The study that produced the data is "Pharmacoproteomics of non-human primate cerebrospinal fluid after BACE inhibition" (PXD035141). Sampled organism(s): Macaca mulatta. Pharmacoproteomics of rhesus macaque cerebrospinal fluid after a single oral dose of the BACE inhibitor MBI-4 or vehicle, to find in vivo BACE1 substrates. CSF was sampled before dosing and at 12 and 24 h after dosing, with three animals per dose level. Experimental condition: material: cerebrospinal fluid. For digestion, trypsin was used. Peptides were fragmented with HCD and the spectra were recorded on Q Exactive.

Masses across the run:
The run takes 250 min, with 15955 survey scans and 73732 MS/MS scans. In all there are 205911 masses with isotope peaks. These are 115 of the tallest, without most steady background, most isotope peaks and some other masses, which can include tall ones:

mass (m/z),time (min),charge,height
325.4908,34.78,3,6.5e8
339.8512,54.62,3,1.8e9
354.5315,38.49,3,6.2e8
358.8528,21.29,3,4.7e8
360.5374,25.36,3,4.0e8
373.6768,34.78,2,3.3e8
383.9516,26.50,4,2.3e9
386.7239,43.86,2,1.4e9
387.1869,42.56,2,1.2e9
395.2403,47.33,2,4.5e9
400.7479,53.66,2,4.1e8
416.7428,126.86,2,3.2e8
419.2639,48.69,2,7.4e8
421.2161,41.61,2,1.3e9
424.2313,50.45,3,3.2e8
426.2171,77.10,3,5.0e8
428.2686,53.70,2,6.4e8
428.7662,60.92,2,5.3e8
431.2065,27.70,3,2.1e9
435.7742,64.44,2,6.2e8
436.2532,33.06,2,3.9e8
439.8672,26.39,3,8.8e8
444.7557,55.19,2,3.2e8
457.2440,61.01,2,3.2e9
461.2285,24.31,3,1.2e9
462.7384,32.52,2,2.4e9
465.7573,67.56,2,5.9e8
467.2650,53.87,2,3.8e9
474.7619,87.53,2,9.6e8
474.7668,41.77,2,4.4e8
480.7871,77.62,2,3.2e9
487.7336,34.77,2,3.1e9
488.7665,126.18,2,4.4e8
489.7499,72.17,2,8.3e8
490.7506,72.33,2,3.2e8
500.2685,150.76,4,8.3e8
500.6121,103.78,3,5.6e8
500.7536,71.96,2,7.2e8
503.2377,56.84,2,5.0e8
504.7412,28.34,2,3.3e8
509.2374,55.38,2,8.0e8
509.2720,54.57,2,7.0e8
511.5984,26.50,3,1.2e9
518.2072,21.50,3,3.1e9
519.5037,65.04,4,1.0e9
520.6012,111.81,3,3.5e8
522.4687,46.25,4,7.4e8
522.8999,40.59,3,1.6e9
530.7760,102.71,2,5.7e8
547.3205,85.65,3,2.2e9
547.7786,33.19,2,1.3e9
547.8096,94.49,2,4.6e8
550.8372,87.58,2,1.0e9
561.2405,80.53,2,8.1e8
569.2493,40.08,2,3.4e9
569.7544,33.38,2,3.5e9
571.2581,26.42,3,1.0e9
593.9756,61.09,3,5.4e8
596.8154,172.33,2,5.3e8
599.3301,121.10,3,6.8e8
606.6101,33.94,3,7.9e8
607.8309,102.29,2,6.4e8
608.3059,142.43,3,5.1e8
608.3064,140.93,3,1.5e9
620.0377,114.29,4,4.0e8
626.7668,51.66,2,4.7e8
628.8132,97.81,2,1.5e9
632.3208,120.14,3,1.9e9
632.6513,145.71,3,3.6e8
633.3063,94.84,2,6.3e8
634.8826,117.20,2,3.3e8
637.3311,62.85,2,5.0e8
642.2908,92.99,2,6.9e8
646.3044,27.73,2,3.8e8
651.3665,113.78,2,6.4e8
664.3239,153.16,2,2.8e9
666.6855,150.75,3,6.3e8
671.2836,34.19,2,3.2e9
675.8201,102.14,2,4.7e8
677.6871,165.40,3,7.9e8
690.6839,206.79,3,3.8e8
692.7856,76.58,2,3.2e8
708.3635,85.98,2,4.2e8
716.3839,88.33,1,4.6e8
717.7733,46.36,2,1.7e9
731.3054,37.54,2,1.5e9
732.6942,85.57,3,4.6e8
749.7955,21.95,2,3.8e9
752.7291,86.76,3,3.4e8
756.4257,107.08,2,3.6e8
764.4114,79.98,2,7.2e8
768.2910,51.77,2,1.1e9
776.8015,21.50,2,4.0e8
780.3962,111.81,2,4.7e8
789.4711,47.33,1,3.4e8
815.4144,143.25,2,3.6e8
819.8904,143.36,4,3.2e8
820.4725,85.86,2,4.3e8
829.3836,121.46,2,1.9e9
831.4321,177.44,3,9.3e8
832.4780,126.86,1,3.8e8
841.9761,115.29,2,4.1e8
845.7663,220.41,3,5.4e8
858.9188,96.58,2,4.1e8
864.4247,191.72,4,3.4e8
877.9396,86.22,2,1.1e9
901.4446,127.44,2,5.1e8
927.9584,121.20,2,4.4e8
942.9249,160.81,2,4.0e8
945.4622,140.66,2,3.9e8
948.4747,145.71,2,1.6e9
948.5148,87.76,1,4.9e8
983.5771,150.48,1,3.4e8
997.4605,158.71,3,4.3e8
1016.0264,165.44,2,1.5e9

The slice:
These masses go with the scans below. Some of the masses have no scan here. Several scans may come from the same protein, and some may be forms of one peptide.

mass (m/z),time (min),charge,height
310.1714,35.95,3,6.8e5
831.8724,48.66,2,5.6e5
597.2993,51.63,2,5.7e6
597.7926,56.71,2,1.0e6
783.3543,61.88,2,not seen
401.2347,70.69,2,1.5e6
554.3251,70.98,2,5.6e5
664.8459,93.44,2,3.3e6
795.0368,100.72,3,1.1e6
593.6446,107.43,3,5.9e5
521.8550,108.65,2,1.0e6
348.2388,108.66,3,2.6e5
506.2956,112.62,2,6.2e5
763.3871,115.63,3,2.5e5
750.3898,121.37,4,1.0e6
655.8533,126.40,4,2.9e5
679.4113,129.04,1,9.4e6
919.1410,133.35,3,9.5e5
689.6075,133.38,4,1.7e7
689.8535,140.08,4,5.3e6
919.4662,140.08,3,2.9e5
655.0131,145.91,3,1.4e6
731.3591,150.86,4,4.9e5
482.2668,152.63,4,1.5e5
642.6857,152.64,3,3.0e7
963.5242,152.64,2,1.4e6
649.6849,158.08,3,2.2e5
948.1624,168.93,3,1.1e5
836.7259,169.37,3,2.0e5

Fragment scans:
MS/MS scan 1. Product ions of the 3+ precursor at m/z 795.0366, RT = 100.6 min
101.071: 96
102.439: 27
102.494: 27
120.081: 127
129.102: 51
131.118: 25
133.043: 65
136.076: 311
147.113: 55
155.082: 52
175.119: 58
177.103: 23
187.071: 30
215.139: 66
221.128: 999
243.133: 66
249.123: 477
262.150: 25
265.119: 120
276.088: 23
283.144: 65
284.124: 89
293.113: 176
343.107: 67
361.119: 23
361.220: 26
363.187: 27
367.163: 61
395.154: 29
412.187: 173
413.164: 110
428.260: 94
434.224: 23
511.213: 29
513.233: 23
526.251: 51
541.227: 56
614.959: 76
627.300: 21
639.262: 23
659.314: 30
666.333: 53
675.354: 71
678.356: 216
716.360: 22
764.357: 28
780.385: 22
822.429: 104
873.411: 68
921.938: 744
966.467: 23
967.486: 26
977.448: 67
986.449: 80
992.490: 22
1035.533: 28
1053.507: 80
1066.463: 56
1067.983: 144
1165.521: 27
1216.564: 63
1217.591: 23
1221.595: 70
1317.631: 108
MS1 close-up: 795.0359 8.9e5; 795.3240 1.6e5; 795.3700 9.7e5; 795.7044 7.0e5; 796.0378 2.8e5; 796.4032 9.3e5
Peptide candidates:
1) TFYEPGEEITYSC[+57.0215]KPGYVSR (confidence 99%)
From: Beta-2-glycoprotein 1 (APOH, F6UM69)
Labelled peaks:
120.081 Imm-F
133.043 Imm-C(cam)
136.076 Imm-Y
155.082 internal PG
175.119 y1
187.071 internal GE
215.139 internal IT
221.128 a2
243.133 internal EI
249.123 b2
262.150 y2
265.119 internal TY
284.124 internal EPG
293.113 internal YE
361.220 y3
412.187 b3
413.164 internal EPGE
513.233 a4
526.251 internal PGEEI
541.227 b4
627.300 internal PGEEIT
659.314 y11^2+
678.356 y6
780.385 y13^2+
873.411 y15^2+
921.938 y16^2+
966.467 y8
977.448 y17-18^2+
986.449 y17^2+
1053.507 y9
1066.463 b9
1067.983 y18^2+
1216.564 y10
1317.631 y11

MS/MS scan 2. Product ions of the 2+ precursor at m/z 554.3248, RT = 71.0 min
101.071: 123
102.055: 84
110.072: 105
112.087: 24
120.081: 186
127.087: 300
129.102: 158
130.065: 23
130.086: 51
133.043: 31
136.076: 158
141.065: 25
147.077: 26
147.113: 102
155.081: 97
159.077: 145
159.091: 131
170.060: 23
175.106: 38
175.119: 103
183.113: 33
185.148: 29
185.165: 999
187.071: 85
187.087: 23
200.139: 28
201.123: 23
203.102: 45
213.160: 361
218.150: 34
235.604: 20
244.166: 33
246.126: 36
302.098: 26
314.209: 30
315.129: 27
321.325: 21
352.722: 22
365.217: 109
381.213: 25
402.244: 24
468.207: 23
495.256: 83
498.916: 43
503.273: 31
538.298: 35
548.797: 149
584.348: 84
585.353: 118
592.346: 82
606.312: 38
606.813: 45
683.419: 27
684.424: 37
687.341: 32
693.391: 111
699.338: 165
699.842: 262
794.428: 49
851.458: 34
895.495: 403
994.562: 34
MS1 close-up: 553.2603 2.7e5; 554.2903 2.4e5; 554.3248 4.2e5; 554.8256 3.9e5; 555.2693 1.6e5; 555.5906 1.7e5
Peptide candidates:
1) IVTTTGAVFAK (confidence 99%)
From: Receptor-type tyrosine-protein phosphatase F (PTPRF, A0A5F8APQ2)
Labelled peaks:
120.081 Imm-F
129.102 y1-18
130.086 y1-17
141.065 internal TG-18
147.113 y1
159.077 internal TG
175.106 internal TT-28
185.165 a2
200.139 y2-18
201.123 y2-17
203.102 internal TT
213.160 b2
218.150 y2
314.209 b3
365.217 y3
592.346 y6
693.391 y7
794.428 y8
895.495 y9
994.562 y10

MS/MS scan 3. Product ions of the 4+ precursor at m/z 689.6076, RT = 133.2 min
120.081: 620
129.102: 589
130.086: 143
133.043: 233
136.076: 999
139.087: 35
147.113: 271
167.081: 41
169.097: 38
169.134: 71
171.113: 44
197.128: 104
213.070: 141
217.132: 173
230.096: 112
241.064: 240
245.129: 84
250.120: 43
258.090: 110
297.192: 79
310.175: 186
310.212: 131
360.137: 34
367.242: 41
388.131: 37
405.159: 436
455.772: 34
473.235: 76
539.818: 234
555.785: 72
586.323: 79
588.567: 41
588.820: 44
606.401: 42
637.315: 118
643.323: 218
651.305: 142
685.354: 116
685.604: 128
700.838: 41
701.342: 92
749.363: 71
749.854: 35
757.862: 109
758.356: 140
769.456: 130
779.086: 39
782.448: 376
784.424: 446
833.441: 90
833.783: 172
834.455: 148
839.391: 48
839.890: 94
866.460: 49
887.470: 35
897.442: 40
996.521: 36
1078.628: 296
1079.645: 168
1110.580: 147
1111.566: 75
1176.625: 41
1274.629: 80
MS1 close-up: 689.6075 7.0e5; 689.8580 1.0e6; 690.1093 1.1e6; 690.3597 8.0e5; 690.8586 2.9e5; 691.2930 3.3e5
Peptide candidates:
1) C[+57.0215]PFPLRPDNGFVNYPAKPVLYYK (confidence 99%)
From: Beta-2-glycoprotein 1 (APOH, F6UM69)
Labelled peaks:
120.081 Imm-F
129.102 y1-18
130.086 y1-17
133.043 a1
136.076 Imm-Y
147.113 y1
169.097 internal PA
169.134 internal PV-28
197.128 internal PV
217.132 internal PF-28
230.096 a2
245.129 internal PF
258.090 b2
297.192 internal PAK
310.175 y2
310.212 internal PVL
367.242 internal PLR
405.159 b3
455.772 y7^2+
473.235 y3
539.818 y9^2+
586.323 y4
588.567 y20^4+
588.820 y20^4+ M+1
651.305 b11^2+
685.354 prec-17^4+
685.604 prec-17^4+ M+1
700.838 b12^2+
757.862 b13^2+
782.448 y6
784.424 y20^3+
833.441 y21^3+
839.391 b14^2+
839.890 b14^2+ M+1
1078.628 y9

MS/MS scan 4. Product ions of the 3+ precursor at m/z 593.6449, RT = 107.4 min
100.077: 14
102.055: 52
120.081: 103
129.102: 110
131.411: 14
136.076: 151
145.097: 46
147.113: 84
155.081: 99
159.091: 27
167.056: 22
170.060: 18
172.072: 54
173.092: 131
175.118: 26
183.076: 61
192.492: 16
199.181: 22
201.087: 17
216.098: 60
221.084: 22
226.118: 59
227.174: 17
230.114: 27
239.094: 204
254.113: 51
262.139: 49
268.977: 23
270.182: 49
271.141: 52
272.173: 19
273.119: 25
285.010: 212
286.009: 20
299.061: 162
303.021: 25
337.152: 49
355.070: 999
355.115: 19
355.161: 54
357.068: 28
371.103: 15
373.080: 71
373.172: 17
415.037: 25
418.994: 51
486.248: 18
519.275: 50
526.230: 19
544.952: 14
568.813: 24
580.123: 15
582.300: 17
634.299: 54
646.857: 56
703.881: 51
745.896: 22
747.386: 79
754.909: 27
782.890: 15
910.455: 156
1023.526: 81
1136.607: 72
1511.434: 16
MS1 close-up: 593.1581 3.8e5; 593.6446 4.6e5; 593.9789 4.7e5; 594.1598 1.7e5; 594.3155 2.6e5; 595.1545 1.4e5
Peptide candidates:
1) EAATNGVLLYLDKEDK (confidence 99%)
From: Cerebellin-4 (CBLN4, F6UDG5)
Labelled peaks:
102.055 a1
129.102 y1-18
136.076 Imm-Y
147.113 y1
173.092 a2
183.076 b2-18
201.087 b2
254.113 b3-18
262.139 y2
270.182 internal GVL
271.141 internal NGV
273.119 internal TNG
355.161 b4-18
373.172 b4
519.275 y4
526.230 b6-18
568.813 y9^2+
634.299 y5
646.857 y11^2+
703.881 y12^2+
745.896 y13-17^2+
747.386 y6
910.455 y7
1023.526 y8
1136.607 y9

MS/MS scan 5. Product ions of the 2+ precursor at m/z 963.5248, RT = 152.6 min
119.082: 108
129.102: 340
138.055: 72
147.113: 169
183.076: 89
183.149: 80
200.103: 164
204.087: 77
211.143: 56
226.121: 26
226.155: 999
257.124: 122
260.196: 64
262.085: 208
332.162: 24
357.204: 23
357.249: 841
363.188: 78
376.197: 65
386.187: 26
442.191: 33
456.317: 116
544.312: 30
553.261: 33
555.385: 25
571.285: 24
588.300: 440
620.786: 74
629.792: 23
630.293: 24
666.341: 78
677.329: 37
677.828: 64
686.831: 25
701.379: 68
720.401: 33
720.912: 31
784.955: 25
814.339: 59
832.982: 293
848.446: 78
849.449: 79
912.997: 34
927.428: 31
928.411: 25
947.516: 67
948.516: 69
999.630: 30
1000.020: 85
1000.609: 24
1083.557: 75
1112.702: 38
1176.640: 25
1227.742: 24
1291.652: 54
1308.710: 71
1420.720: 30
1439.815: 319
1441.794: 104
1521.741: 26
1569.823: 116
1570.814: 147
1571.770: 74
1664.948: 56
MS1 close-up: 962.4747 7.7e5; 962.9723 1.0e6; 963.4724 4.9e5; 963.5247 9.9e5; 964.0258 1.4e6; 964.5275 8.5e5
Peptide candidates:
1) TC[+57.0215]PKPDDLPFSIVVPLK (confidence 99%)
From: Beta-2-glycoprotein 1 (APOH, F6UM69)
Labelled peaks:
129.102 y1-18
147.113 y1
260.196 y2
262.085 b2
332.162 internal PFS
357.249 y3
386.187 internal C[+57.0215]PK
456.317 y4
544.312 internal PFSIV
553.261 internal PKPDD
555.385 y5
620.786 b11-18^2+
629.792 b11^2+
630.293 b11^2+ M+1
666.341 internal PKPDDL
677.329 b12-18^2+
677.828 b12-17^2+
720.401 y13^2+
814.339 b7
832.982 y15^2+
912.997 y16^2+
927.428 b8
999.630 y9
1112.702 y10
1227.742 y11
1439.815 y13
1664.948 y15

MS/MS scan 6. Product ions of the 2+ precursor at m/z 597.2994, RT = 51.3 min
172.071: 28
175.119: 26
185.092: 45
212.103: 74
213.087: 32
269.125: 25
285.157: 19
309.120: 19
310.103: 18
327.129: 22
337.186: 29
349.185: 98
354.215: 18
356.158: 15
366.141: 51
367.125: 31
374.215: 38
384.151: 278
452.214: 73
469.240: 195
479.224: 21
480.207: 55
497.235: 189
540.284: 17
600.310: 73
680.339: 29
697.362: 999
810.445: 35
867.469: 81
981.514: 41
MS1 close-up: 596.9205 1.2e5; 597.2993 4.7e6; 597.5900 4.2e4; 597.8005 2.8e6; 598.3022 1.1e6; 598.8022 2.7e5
Peptide candidates:
1) DPNGLPPEAQR (confidence 99%)
From: Retinol-binding protein 4 (RBP4, F7GF01)
Labelled peaks:
172.071 internal NG
175.119 y1
185.092 a2
212.103 internal PN
213.087 b2
269.125 internal PNG
285.157 internal NGL
309.120 b3-18
310.103 b3-17
327.129 b3
349.185 y6^2+
356.158 a4
366.141 b4-18
367.125 b4-17
374.215 y3
384.151 b4
469.240 a5
479.224 b5-18
480.207 b5-17
497.235 b5
600.310 y5
680.339 y6-17
697.362 y6
810.445 y7
867.469 y8
981.514 y9

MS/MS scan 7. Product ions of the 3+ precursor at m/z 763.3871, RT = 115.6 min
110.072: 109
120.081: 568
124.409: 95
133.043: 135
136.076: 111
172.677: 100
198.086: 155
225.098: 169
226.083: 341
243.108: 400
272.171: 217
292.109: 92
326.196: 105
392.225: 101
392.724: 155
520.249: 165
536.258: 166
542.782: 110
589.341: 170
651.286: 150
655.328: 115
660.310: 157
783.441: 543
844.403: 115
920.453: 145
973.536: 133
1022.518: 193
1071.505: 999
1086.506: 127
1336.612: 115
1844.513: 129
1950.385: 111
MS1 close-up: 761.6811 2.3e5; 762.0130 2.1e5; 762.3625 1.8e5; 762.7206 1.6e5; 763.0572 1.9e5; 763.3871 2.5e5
Peptide candidates:
1) QNPSSPLQHLIPGSNLDSEPR via the M+2 peak (confidence 60%)
2) something unlisted (confidence 40%)
From: Protein GOLM2 (CASC4, I0FNY6), if the peptide is right
Labelled peaks:
110.072 Imm-H
225.098 b2-18
226.083 b2-17
243.108 b2
272.171 y2
536.258 y10^2+
542.782 b10-18^2+
589.341 internal PLQHL
1022.518 y19^2+
1071.505 y10

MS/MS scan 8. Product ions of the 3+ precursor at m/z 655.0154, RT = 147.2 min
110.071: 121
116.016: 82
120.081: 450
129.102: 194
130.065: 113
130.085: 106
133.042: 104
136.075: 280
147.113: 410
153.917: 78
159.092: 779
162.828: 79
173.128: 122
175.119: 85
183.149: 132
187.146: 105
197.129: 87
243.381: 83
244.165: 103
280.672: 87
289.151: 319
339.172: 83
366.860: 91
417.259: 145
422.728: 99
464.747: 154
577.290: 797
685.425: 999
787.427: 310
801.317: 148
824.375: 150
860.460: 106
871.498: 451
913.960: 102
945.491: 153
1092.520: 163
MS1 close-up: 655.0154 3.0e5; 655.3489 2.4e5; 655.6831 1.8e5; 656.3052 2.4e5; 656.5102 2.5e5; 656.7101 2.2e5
Peptide candidates:
1) RFIC[+57.0215]PLTGM[+15.9949]WPINTLK (confidence 90%)
From: Beta-2-glycoprotein 1 (APOH, F6UM69)
Labelled peaks:
120.081 Imm-F
129.102 y1-18
130.085 y1-17
133.042 Imm-C(cam)
147.113 y1
159.092 Imm-W
289.151 b4^2+
417.259 b3
464.747 b8-17^2+
577.290 b4
685.425 y6
787.427 b6
871.498 y7
945.491 b8
1092.520 b9

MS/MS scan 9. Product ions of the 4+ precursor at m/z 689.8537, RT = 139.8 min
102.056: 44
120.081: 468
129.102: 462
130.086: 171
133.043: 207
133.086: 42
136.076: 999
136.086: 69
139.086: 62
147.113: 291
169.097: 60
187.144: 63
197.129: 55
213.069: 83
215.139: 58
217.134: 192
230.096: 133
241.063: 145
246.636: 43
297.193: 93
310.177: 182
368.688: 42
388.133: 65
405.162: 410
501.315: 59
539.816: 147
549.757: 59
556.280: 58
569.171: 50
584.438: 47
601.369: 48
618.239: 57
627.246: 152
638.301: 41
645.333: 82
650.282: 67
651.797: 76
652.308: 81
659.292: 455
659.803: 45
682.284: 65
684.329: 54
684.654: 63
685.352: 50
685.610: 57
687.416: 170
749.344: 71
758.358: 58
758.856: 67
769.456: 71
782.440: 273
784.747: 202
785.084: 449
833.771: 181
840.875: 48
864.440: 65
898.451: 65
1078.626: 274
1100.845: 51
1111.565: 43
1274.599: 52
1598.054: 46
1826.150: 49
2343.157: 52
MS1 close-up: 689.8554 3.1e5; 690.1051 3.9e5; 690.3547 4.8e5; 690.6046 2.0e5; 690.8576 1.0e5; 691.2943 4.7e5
Against scan 3, this peptide measures about 0.98 Da heavier. Shared peaks include that scan's b3, y1, y2, y6, y9 and y9^2+. Moved by the same mass, divided by the ion's charge: that scan's b11^2+ to 651.797, b13^2+ to 758.358, y20^3+ to 784.747, y21^3+ to 833.771.
Peptide candidates:
1) C[+57.0215]PFPLRPDN[+0.9840]GFVNYPAKPVLYYK (confidence 85%)
2) something unlisted (confidence 15%)
From: Beta-2-glycoprotein 1 (APOH, F6UM69)
Labelled peaks:
120.081 Imm-F
129.102 y1-18
130.086 y1-17
133.043 a1
136.076 Imm-Y
147.113 y1
169.097 internal PA
197.129 internal PV
230.096 a2
297.193 internal PAK
310.177 y2
405.162 b3
539.816 y9^2+
549.757 b9^2+
651.797 b11^2+
685.352 prec-18^4+
749.344 b13-18^2+
758.358 b13^2+
758.856 b13^2+ M+1
782.440 y6
784.747 y20^3+
785.084 y20^3+ M+1
833.771 y21^3+
1078.626 y9

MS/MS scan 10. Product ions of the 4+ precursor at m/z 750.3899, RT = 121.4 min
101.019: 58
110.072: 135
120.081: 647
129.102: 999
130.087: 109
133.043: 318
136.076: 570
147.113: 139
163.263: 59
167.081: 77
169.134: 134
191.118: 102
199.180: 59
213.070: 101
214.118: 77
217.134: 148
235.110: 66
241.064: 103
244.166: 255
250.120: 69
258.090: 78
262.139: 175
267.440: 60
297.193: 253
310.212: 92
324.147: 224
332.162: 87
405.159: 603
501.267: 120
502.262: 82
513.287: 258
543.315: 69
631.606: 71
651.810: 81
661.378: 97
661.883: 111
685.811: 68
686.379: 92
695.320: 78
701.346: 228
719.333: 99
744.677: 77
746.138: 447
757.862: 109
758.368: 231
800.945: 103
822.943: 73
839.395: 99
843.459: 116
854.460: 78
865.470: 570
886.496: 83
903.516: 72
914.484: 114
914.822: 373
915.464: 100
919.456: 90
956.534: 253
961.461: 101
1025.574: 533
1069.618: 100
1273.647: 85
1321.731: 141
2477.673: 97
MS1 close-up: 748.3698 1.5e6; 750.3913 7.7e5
Relative to scan 3, this peptide measures about 243.13 Da heavier. Recurring here: scan 3's b2, b3, b13^2+, b14^2+ and y1. Shifted by that mass, divided by the ion's charge: that scan's y6 to 1025.574 (y8 here), y9^2+ to 661.378 (y11^2+ here), y20^3+ to 865.470 (y22^3+ here), y21^3+ to 914.484 (y23^3+ here).
Peptide candidates:
1) C[+57.0215]PFPLRPDNGFVNYPAKPVLYYKDK (confidence 90%)
From: Beta-2-glycoprotein 1 (APOH, F6UM69)
Labelled peaks:
120.081 Imm-F
129.102 y1-18
130.087 y1-17
133.043 a1
136.076 Imm-Y
147.113 y1
214.118 internal VN
258.090 b2
262.139 y2
297.193 internal PAK
310.212 internal PVL
332.162 internal YPA
405.159 b3
513.287 y8^2+
661.378 y11^2+
661.883 y11^2+ M+1
757.862 b13^2+
839.395 b14^2+
865.470 y22^3+
914.484 y23^3+
1025.574 y8

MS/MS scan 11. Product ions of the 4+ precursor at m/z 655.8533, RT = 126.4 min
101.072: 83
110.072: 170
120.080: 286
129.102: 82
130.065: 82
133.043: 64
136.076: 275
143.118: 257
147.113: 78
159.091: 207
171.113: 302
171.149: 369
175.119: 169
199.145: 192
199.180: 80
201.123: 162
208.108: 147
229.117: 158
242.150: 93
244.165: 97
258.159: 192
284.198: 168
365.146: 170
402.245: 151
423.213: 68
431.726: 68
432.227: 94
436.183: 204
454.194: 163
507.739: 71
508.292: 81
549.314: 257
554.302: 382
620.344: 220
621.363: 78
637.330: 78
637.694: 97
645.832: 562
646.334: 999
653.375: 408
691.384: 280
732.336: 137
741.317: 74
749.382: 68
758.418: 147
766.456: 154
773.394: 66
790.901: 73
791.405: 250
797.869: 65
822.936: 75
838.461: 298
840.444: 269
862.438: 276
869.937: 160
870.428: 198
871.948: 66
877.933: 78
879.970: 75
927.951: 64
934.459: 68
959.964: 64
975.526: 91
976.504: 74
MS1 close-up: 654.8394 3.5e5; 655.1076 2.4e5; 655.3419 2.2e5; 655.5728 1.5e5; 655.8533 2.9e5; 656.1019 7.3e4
Peptide candidates:
1) TRPAQVLVNNEWHVLPQESVFR via the M+1 peak (confidence 99%)
From: Acetylcholinesterase (ACHE, A0A5F7ZDK1)
Labelled peaks:
101.072 Imm-Q
110.072 Imm-H
120.080 Imm-F
159.091 Imm-W
175.119 y1
258.159 b2
423.213 y7-17^2+
431.726 y7^2+
432.227 y7^2+ M+1
508.292 y4
554.302 b5
637.330 y5
653.375 b6
766.456 b7
773.394 b13^2+
822.936 b14^2+
862.438 y7
877.933 y14^2+
975.526 y8

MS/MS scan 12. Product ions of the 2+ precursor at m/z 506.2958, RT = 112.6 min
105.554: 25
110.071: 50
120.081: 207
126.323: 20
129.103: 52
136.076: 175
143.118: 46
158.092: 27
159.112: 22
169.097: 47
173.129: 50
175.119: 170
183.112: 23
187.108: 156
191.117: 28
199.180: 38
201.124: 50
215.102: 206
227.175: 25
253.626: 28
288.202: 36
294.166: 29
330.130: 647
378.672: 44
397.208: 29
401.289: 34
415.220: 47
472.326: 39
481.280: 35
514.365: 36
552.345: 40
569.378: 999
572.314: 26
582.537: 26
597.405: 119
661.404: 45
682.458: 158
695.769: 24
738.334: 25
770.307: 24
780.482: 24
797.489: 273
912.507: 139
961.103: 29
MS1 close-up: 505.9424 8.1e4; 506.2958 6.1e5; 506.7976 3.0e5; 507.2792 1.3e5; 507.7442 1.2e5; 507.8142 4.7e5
Peptide candidates:
1) VDDLPLALR (confidence 99%)
From: Protein GOLM2 (CASC4, I0FNY6)
Labelled peaks:
158.092 y1-17
175.119 y1
187.108 a2
215.102 b2
288.202 y2
330.130 b3
472.326 y4
552.345 y5-17
569.378 y5
682.458 y6
797.489 y7
912.507 y8

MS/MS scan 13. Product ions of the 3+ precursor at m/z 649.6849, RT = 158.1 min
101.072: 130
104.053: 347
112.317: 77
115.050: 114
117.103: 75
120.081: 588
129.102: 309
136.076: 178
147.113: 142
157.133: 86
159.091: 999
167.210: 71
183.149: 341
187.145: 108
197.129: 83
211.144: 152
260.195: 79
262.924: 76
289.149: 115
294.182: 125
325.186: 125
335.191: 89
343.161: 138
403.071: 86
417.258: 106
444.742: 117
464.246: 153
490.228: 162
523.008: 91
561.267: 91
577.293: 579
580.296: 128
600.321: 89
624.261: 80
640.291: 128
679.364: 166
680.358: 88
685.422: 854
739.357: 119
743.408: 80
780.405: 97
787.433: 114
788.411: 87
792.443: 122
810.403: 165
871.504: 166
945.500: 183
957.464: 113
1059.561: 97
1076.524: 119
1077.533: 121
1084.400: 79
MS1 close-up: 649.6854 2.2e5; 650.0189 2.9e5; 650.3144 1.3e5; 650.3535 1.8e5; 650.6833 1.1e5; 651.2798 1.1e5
Compared with scan 8, this peptide measures about 15.99 Da lighter. Shared peaks include that scan's b3, b4, b4^2+, b6, b8, y1, y6 and y7. Shifted by that mass: that scan's b9 to 1076.524.
Peptide candidates:
1) RFIC[+57.0215]PLTGMWPINTLK (confidence 99%)
From: Beta-2-glycoprotein 1 (APOH, F6UM69)
Labelled peaks:
104.053 Imm-M
120.081 Imm-F
129.102 y1-18
147.113 y1
159.091 Imm-W
183.149 internal PL-28
211.144 internal PL
260.195 y2
289.149 b4^2+
325.186 internal PIN
417.258 b3
444.742 b7^2+
464.246 b8-18^2+
577.293 b4
685.422 y6
787.433 b6
871.504 y7
945.500 b8
1059.561 y9
1076.524 b9
1077.533 b9 M+1

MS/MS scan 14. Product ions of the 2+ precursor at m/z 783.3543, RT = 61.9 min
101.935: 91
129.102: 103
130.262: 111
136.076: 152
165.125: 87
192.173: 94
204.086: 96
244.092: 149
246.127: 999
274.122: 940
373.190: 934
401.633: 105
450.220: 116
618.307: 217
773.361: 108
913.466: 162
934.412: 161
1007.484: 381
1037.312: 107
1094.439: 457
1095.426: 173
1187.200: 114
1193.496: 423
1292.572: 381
Peptide candidates:
1) C[+57.0215]LVVC[+57.0215]DSNPATDSK (confidence 90%)
From: Cerebellin-4 (CBLN4, F6UDG5)
Labelled peaks:
129.102 y1-18
246.127 a2
274.122 b2
373.190 b3
450.220 y4
618.307 y6
934.412 y9
1094.439 y10
1193.496 y11
1292.572 y12

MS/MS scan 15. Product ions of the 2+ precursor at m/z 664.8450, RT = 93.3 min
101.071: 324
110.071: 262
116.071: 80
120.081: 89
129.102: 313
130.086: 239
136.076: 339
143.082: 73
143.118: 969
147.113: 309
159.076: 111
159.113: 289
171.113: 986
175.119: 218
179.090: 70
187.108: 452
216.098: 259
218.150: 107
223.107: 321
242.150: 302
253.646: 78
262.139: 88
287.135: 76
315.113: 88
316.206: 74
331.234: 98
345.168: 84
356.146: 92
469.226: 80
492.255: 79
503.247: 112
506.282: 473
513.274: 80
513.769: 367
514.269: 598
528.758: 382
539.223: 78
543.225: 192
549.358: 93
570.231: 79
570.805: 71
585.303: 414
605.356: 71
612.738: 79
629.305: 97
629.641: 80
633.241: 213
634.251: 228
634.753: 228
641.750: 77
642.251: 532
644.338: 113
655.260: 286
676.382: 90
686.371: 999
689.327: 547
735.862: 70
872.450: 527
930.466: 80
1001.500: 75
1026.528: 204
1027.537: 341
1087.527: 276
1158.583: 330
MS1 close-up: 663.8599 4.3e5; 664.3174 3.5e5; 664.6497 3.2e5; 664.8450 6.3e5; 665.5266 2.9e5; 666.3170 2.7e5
Peptide candidates:
1) AVASQWPEELAK (confidence 99%)
From: VPS10 domain-containing receptor SorCS3 (SORCS3, F6QFA6)
Labelled peaks:
101.071 Imm-Q
129.102 y1-18
130.086 y1-17
143.118 a2
147.113 y1
171.113 b2
218.150 y2
242.150 b3
287.135 internal ASQ
331.234 y3
356.146 internal PEE
469.226 internal PEEL
686.371 y6
872.450 y7
1158.583 y10

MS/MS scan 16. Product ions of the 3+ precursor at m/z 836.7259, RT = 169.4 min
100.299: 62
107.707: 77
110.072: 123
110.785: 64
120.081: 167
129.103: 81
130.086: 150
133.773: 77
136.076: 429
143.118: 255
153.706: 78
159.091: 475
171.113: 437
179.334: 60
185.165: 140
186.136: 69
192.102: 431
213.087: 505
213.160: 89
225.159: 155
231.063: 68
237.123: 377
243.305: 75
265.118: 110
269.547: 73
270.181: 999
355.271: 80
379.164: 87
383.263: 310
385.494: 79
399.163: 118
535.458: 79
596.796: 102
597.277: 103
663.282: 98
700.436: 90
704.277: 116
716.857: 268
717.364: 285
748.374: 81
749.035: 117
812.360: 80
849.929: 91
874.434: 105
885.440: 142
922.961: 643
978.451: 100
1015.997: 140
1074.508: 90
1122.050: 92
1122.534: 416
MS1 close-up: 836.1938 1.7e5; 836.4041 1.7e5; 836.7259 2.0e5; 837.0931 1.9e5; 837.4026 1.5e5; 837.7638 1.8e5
Peptide candidates:
1) YTPDWPSLDSRPLPSWFDEAK via the M+1 peak (confidence 70%)
2) something unlisted (confidence 30%)
From: Tissue alpha-L-fucosidase (FUCA1, F6Z3H3), if the peptide is right
Labelled peaks:
120.081 Imm-F
129.103 y1-18
130.086 y1-17
136.076 Imm-Y
159.091 Imm-W
237.123 a2
265.118 b2
399.163 internal PDW
663.282 b5
716.857 y12^2+
717.364 y12^2+ M+1
874.434 y15^2+
922.961 y16^2+
1015.997 y17^2+
1074.508 y9-18
1122.050 y19^2+

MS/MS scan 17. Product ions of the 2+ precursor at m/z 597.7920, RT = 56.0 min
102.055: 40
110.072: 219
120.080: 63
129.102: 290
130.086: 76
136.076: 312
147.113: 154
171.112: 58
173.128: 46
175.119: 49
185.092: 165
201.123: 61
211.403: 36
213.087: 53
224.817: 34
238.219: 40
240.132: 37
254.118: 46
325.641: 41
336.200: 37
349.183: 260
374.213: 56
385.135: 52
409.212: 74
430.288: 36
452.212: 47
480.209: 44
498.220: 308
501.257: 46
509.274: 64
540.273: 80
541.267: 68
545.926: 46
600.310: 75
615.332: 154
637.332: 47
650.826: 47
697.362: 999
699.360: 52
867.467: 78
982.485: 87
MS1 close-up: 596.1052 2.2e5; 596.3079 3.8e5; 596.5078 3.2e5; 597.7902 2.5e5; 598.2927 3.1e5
Relative to scan 6, the neutral mass is about 0.99 Da heavier. The peaks in common include scan 6's b2, y1, y3, y5, y6, y6^2+ and y8. Moved by the same mass: scan 6's b4 to 385.135, b5 to 498.220.
Peptide candidates:
1) DPN[+0.9840]GLPPEAQR (confidence 99%)
From: Retinol-binding protein 4 (RBP4, F7GF01)
Labelled peaks:
102.055 Imm-E
171.112 internal GL
175.119 y1
185.092 a2
213.087 b2
349.183 y6^2+
374.213 y3
385.135 b4
480.209 b5-18
498.220 b5
540.273 y10^2+
600.310 y5
697.362 y6
867.467 y8

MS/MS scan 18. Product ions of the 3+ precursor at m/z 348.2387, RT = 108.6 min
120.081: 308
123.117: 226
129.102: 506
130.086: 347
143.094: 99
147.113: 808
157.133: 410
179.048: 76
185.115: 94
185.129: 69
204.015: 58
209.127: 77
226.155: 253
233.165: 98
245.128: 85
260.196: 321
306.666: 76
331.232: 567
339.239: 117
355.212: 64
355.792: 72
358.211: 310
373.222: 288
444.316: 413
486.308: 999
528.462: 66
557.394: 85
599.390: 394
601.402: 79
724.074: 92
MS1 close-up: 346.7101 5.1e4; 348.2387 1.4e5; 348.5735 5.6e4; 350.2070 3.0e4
Peptide candidates:
1) KPFLLLAIK (confidence 99%)
From: Hexosyltransferase (B3GNT2, F7AT08)
Labelled peaks:
120.081 Imm-F
129.102 y1-18
130.086 y1-17
147.113 y1
157.133 internal LA-28
185.129 internal LA
209.127 b2-17
226.155 b2
245.128 internal PF
260.196 y2
331.232 y3
355.212 b3-18
358.211 internal PFL
373.222 b3
444.316 y4
486.308 b4
599.390 b5

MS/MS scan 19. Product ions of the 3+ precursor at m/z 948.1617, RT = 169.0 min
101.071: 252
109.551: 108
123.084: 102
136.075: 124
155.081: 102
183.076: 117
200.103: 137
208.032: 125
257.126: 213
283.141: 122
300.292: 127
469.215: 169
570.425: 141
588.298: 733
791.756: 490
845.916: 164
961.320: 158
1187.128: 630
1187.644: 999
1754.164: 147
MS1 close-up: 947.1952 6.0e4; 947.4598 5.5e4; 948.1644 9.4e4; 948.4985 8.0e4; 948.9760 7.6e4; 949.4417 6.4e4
Peptide candidates:
1) GPQWPPYTAGAQQYVSLDLRPLEVR via the M+1 peak (confidence 60%)
2) something unlisted (confidence 40%)
From: Acetylcholinesterase (ACHE, A0A5F7ZDK1), if the peptide is right
Labelled peaks:
101.071 Imm-Q
136.075 Imm-Y
155.081 b2
200.103 internal AGA
257.126 internal GAQ
283.141 b3
469.215 b4
1187.128 y21^2+

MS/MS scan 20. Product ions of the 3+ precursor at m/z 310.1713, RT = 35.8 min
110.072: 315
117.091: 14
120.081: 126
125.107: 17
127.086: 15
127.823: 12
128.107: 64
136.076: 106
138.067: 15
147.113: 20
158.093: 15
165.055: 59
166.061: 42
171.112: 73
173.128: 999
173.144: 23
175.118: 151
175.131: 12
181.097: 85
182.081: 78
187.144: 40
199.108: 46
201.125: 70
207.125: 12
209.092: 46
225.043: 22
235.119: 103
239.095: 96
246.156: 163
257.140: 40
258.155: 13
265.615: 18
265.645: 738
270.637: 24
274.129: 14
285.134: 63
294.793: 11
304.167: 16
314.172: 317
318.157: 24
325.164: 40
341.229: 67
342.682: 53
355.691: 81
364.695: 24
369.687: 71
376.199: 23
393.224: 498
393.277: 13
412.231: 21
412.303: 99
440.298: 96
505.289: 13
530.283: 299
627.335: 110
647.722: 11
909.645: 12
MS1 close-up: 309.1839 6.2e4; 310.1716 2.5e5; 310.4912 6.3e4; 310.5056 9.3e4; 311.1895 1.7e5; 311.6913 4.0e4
Peptide candidates:
1) SLTPHFAR (confidence 99%)
From: Hexosyltransferase (B3GNT2, F7AT08)
Labelled peaks:
110.072 Imm-H
120.081 Imm-F
158.093 y1-17
171.112 internal TP-28
173.128 a2
175.118 y1
181.097 internal TP-18
199.108 internal TP
201.125 b2
207.125 internal PH-28
235.119 internal PH
246.156 y2
257.140 internal HF-28
265.645 y4^2+
285.134 internal HF
304.167 prec-18^3+
314.172 y5^2+
355.691 y6-18^2+
364.695 y6^2+
376.199 y3-17
393.224 y3
412.231 y7-18^2+
530.283 y4
627.335 y5

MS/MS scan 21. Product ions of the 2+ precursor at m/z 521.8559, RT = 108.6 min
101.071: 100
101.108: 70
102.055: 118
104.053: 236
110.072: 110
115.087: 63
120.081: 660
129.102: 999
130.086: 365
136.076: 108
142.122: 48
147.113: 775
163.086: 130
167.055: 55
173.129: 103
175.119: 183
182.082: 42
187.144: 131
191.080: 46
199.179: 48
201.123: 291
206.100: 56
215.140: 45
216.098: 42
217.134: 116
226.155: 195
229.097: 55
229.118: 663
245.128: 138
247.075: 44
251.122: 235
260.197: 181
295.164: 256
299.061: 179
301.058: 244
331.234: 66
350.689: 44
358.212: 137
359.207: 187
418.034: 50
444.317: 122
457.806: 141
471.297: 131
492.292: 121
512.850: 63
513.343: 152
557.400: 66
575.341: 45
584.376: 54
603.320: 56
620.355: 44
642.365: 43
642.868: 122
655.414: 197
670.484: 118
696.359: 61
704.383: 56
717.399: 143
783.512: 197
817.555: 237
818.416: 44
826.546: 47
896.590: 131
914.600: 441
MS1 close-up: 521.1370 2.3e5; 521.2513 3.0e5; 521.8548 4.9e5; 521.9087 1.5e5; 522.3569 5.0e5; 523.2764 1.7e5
Same neutral mass as scan 18, at another charge and at about the same time. The peaks in common include that scan's b2, y1, y2, y3 and y4.
Peptide candidates:
1) KPFLLLAIK (confidence 99%)
From: Hexosyltransferase (B3GNT2, F7AT08)
Labelled peaks:
101.108 a1
120.081 Imm-F
129.102 y1-18
130.086 y1-17
147.113 y1
226.155 b2
260.197 y2
331.234 y3
358.212 internal PFL
444.317 y4
457.806 y8^2+
471.297 internal PFLL
512.850 prec-18^2+
513.343 prec-17^2+
557.400 y5
584.376 internal PFLLL
655.414 internal PFLLLA
670.484 y6
783.512 b7
817.555 y7
896.590 b8
914.600 y8

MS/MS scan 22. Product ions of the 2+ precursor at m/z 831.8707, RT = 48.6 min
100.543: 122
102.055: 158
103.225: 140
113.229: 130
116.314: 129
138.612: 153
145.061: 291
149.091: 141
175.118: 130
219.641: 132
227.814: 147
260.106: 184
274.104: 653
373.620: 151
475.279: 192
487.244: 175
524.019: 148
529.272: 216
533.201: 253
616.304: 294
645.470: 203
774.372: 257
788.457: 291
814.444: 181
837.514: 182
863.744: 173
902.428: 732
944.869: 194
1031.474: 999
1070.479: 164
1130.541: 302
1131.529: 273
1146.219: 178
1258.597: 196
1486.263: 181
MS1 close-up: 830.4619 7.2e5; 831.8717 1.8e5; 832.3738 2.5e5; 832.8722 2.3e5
Peptide candidates:
1) SGEMQVEAGGTSPAGER (confidence 99%)
From: VPS10 domain-containing receptor SorCS3 (SORCS3, F6QFA6)
Labelled peaks:
102.055 Imm-E
145.061 b2
175.118 y1
260.106 internal MQ
274.104 b3
529.272 y5
533.201 b5
616.304 y6
774.372 y8
902.428 y10
1031.474 y11
1130.541 y12
1258.597 y13

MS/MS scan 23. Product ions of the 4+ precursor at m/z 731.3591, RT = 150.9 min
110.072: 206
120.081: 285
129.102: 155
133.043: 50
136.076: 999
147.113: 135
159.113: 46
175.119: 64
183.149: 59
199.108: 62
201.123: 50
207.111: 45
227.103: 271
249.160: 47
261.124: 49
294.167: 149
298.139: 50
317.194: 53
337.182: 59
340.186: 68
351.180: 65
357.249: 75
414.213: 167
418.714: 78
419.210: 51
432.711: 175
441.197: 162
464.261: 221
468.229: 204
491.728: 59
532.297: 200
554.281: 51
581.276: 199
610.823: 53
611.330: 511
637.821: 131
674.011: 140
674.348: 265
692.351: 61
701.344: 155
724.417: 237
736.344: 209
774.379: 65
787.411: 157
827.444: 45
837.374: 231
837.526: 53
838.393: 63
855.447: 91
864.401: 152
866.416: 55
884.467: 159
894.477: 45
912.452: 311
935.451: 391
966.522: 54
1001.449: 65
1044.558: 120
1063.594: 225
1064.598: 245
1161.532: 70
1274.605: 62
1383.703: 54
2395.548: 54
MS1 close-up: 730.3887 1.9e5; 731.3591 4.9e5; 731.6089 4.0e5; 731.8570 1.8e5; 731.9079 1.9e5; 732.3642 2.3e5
Peptide candidates:
1) LYHITDQVHLYPIDDVYTGMC[+57.0215]LQK (confidence 90%)
From: Hexosyltransferase (B3GNT2, F7AT08)
Labelled peaks:
110.072 Imm-H
129.102 y1-18
133.043 Imm-C(cam)
136.076 Imm-Y
147.113 y1
249.160 a2
414.213 b3
441.197 internal PIDD
491.728 y8-18^2+
554.281 b9^2+
610.823 b10^2+
692.351 b11^2+
736.344 y6
912.452 b15^2+
1383.703 b11

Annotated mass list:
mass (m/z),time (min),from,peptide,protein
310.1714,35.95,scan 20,SLTPHFAR,B3GNT2
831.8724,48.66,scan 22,SGEMQVEAGGTSPAGER,SORCS3
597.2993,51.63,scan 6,DPNGLPPEAQR,RBP4
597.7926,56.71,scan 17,DPN[+0.9840]GLPPEAQR,RBP4
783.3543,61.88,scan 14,C[+57.0215]LVVC[+57.0215]DSNPATDSK,CBLN4
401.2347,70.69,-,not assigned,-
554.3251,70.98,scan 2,IVTTTGAVFAK,PTPRF
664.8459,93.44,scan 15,AVASQWPEELAK,SORCS3
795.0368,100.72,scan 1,TFYEPGEEITYSC[+57.0215]KPGYVSR,APOH
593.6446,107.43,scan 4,EAATNGVLLYLDKEDK,CBLN4
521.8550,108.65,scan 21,KPFLLLAIK,B3GNT2
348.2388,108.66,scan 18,KPFLLLAIK,B3GNT2
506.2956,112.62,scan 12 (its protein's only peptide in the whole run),VDDLPLALR,CASC4 (rests on one peptide)
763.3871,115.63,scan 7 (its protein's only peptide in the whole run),QNPSSPLQHLIPGSNLDSEPR via the M+2 peak (uncertain),"CASC4, if the peptide is right (rests on one peptide)"
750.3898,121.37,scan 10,C[+57.0215]PFPLRPDNGFVNYPAKPVLYYKDK,APOH
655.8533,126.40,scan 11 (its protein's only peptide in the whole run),TRPAQVLVNNEWHVLPQESVFR via the M+1 peak,ACHE (rests on one peptide)
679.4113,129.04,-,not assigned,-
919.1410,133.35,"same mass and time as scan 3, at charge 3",C[+57.0215]PFPLRPDNGFVNYPAKPVLYYK,APOH
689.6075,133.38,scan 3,C[+57.0215]PFPLRPDNGFVNYPAKPVLYYK,APOH
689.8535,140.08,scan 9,C[+57.0215]PFPLRPDN[+0.9840]GFVNYPAKPVLYYK,APOH
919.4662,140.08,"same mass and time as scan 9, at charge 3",C[+57.0215]PFPLRPDN[+0.9840]GFVNYPAKPVLYYK,APOH
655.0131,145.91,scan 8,RFIC[+57.0215]PLTGM[+15.9949]WPINTLK,APOH
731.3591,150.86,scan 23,LYHITDQVHLYPIDDVYTGMC[+57.0215]LQK,B3GNT2
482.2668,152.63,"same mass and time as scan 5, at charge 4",TC[+57.0215]PKPDDLPFSIVVPLK,APOH
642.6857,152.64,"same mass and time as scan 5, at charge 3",TC[+57.0215]PKPDDLPFSIVVPLK,APOH
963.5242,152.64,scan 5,TC[+57.0215]PKPDDLPFSIVVPLK,APOH
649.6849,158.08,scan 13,RFIC[+57.0215]PLTGMWPINTLK,APOH
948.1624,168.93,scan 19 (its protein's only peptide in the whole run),GPQWPPYTAGAQQYVSLDLRPLEVR via the M+1 peak (uncertain),"ACHE, if the peptide is right (rests on one peptide)"
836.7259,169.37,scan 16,YTPDWPSLDSRPLPSWFDEAK via the M+1 peak (uncertain),"FUCA1, if the peptide is right"

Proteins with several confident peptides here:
- Scans 1, 3, 5, 8, 9, 10 and 13: 5 peptides of Beta-2-glycoprotein 1 (APOH, F6UM69). These scans cover residues 49-85, 90-105 and 231-255 of its 371 residues.
- Scans 4 and 14: 2 peptides of Cerebellin-4 (CBLN4, F6UDG5). These scans cover residues 40-53 and 159-174 of its 201 residues.
- Scans 15 and 22: 2 peptides of VPS10 domain-containing receptor SorCS3 (SORCS3, F6QFA6). These scans cover residues 63-74 and 98-114 of its 1239 residues.
- Scans 18, 20, 21 and 23: 3 peptides of Hexosyltransferase (B3GNT2, F7AT08). These scans cover residues 141-157 and 319-342 of its 397 residues.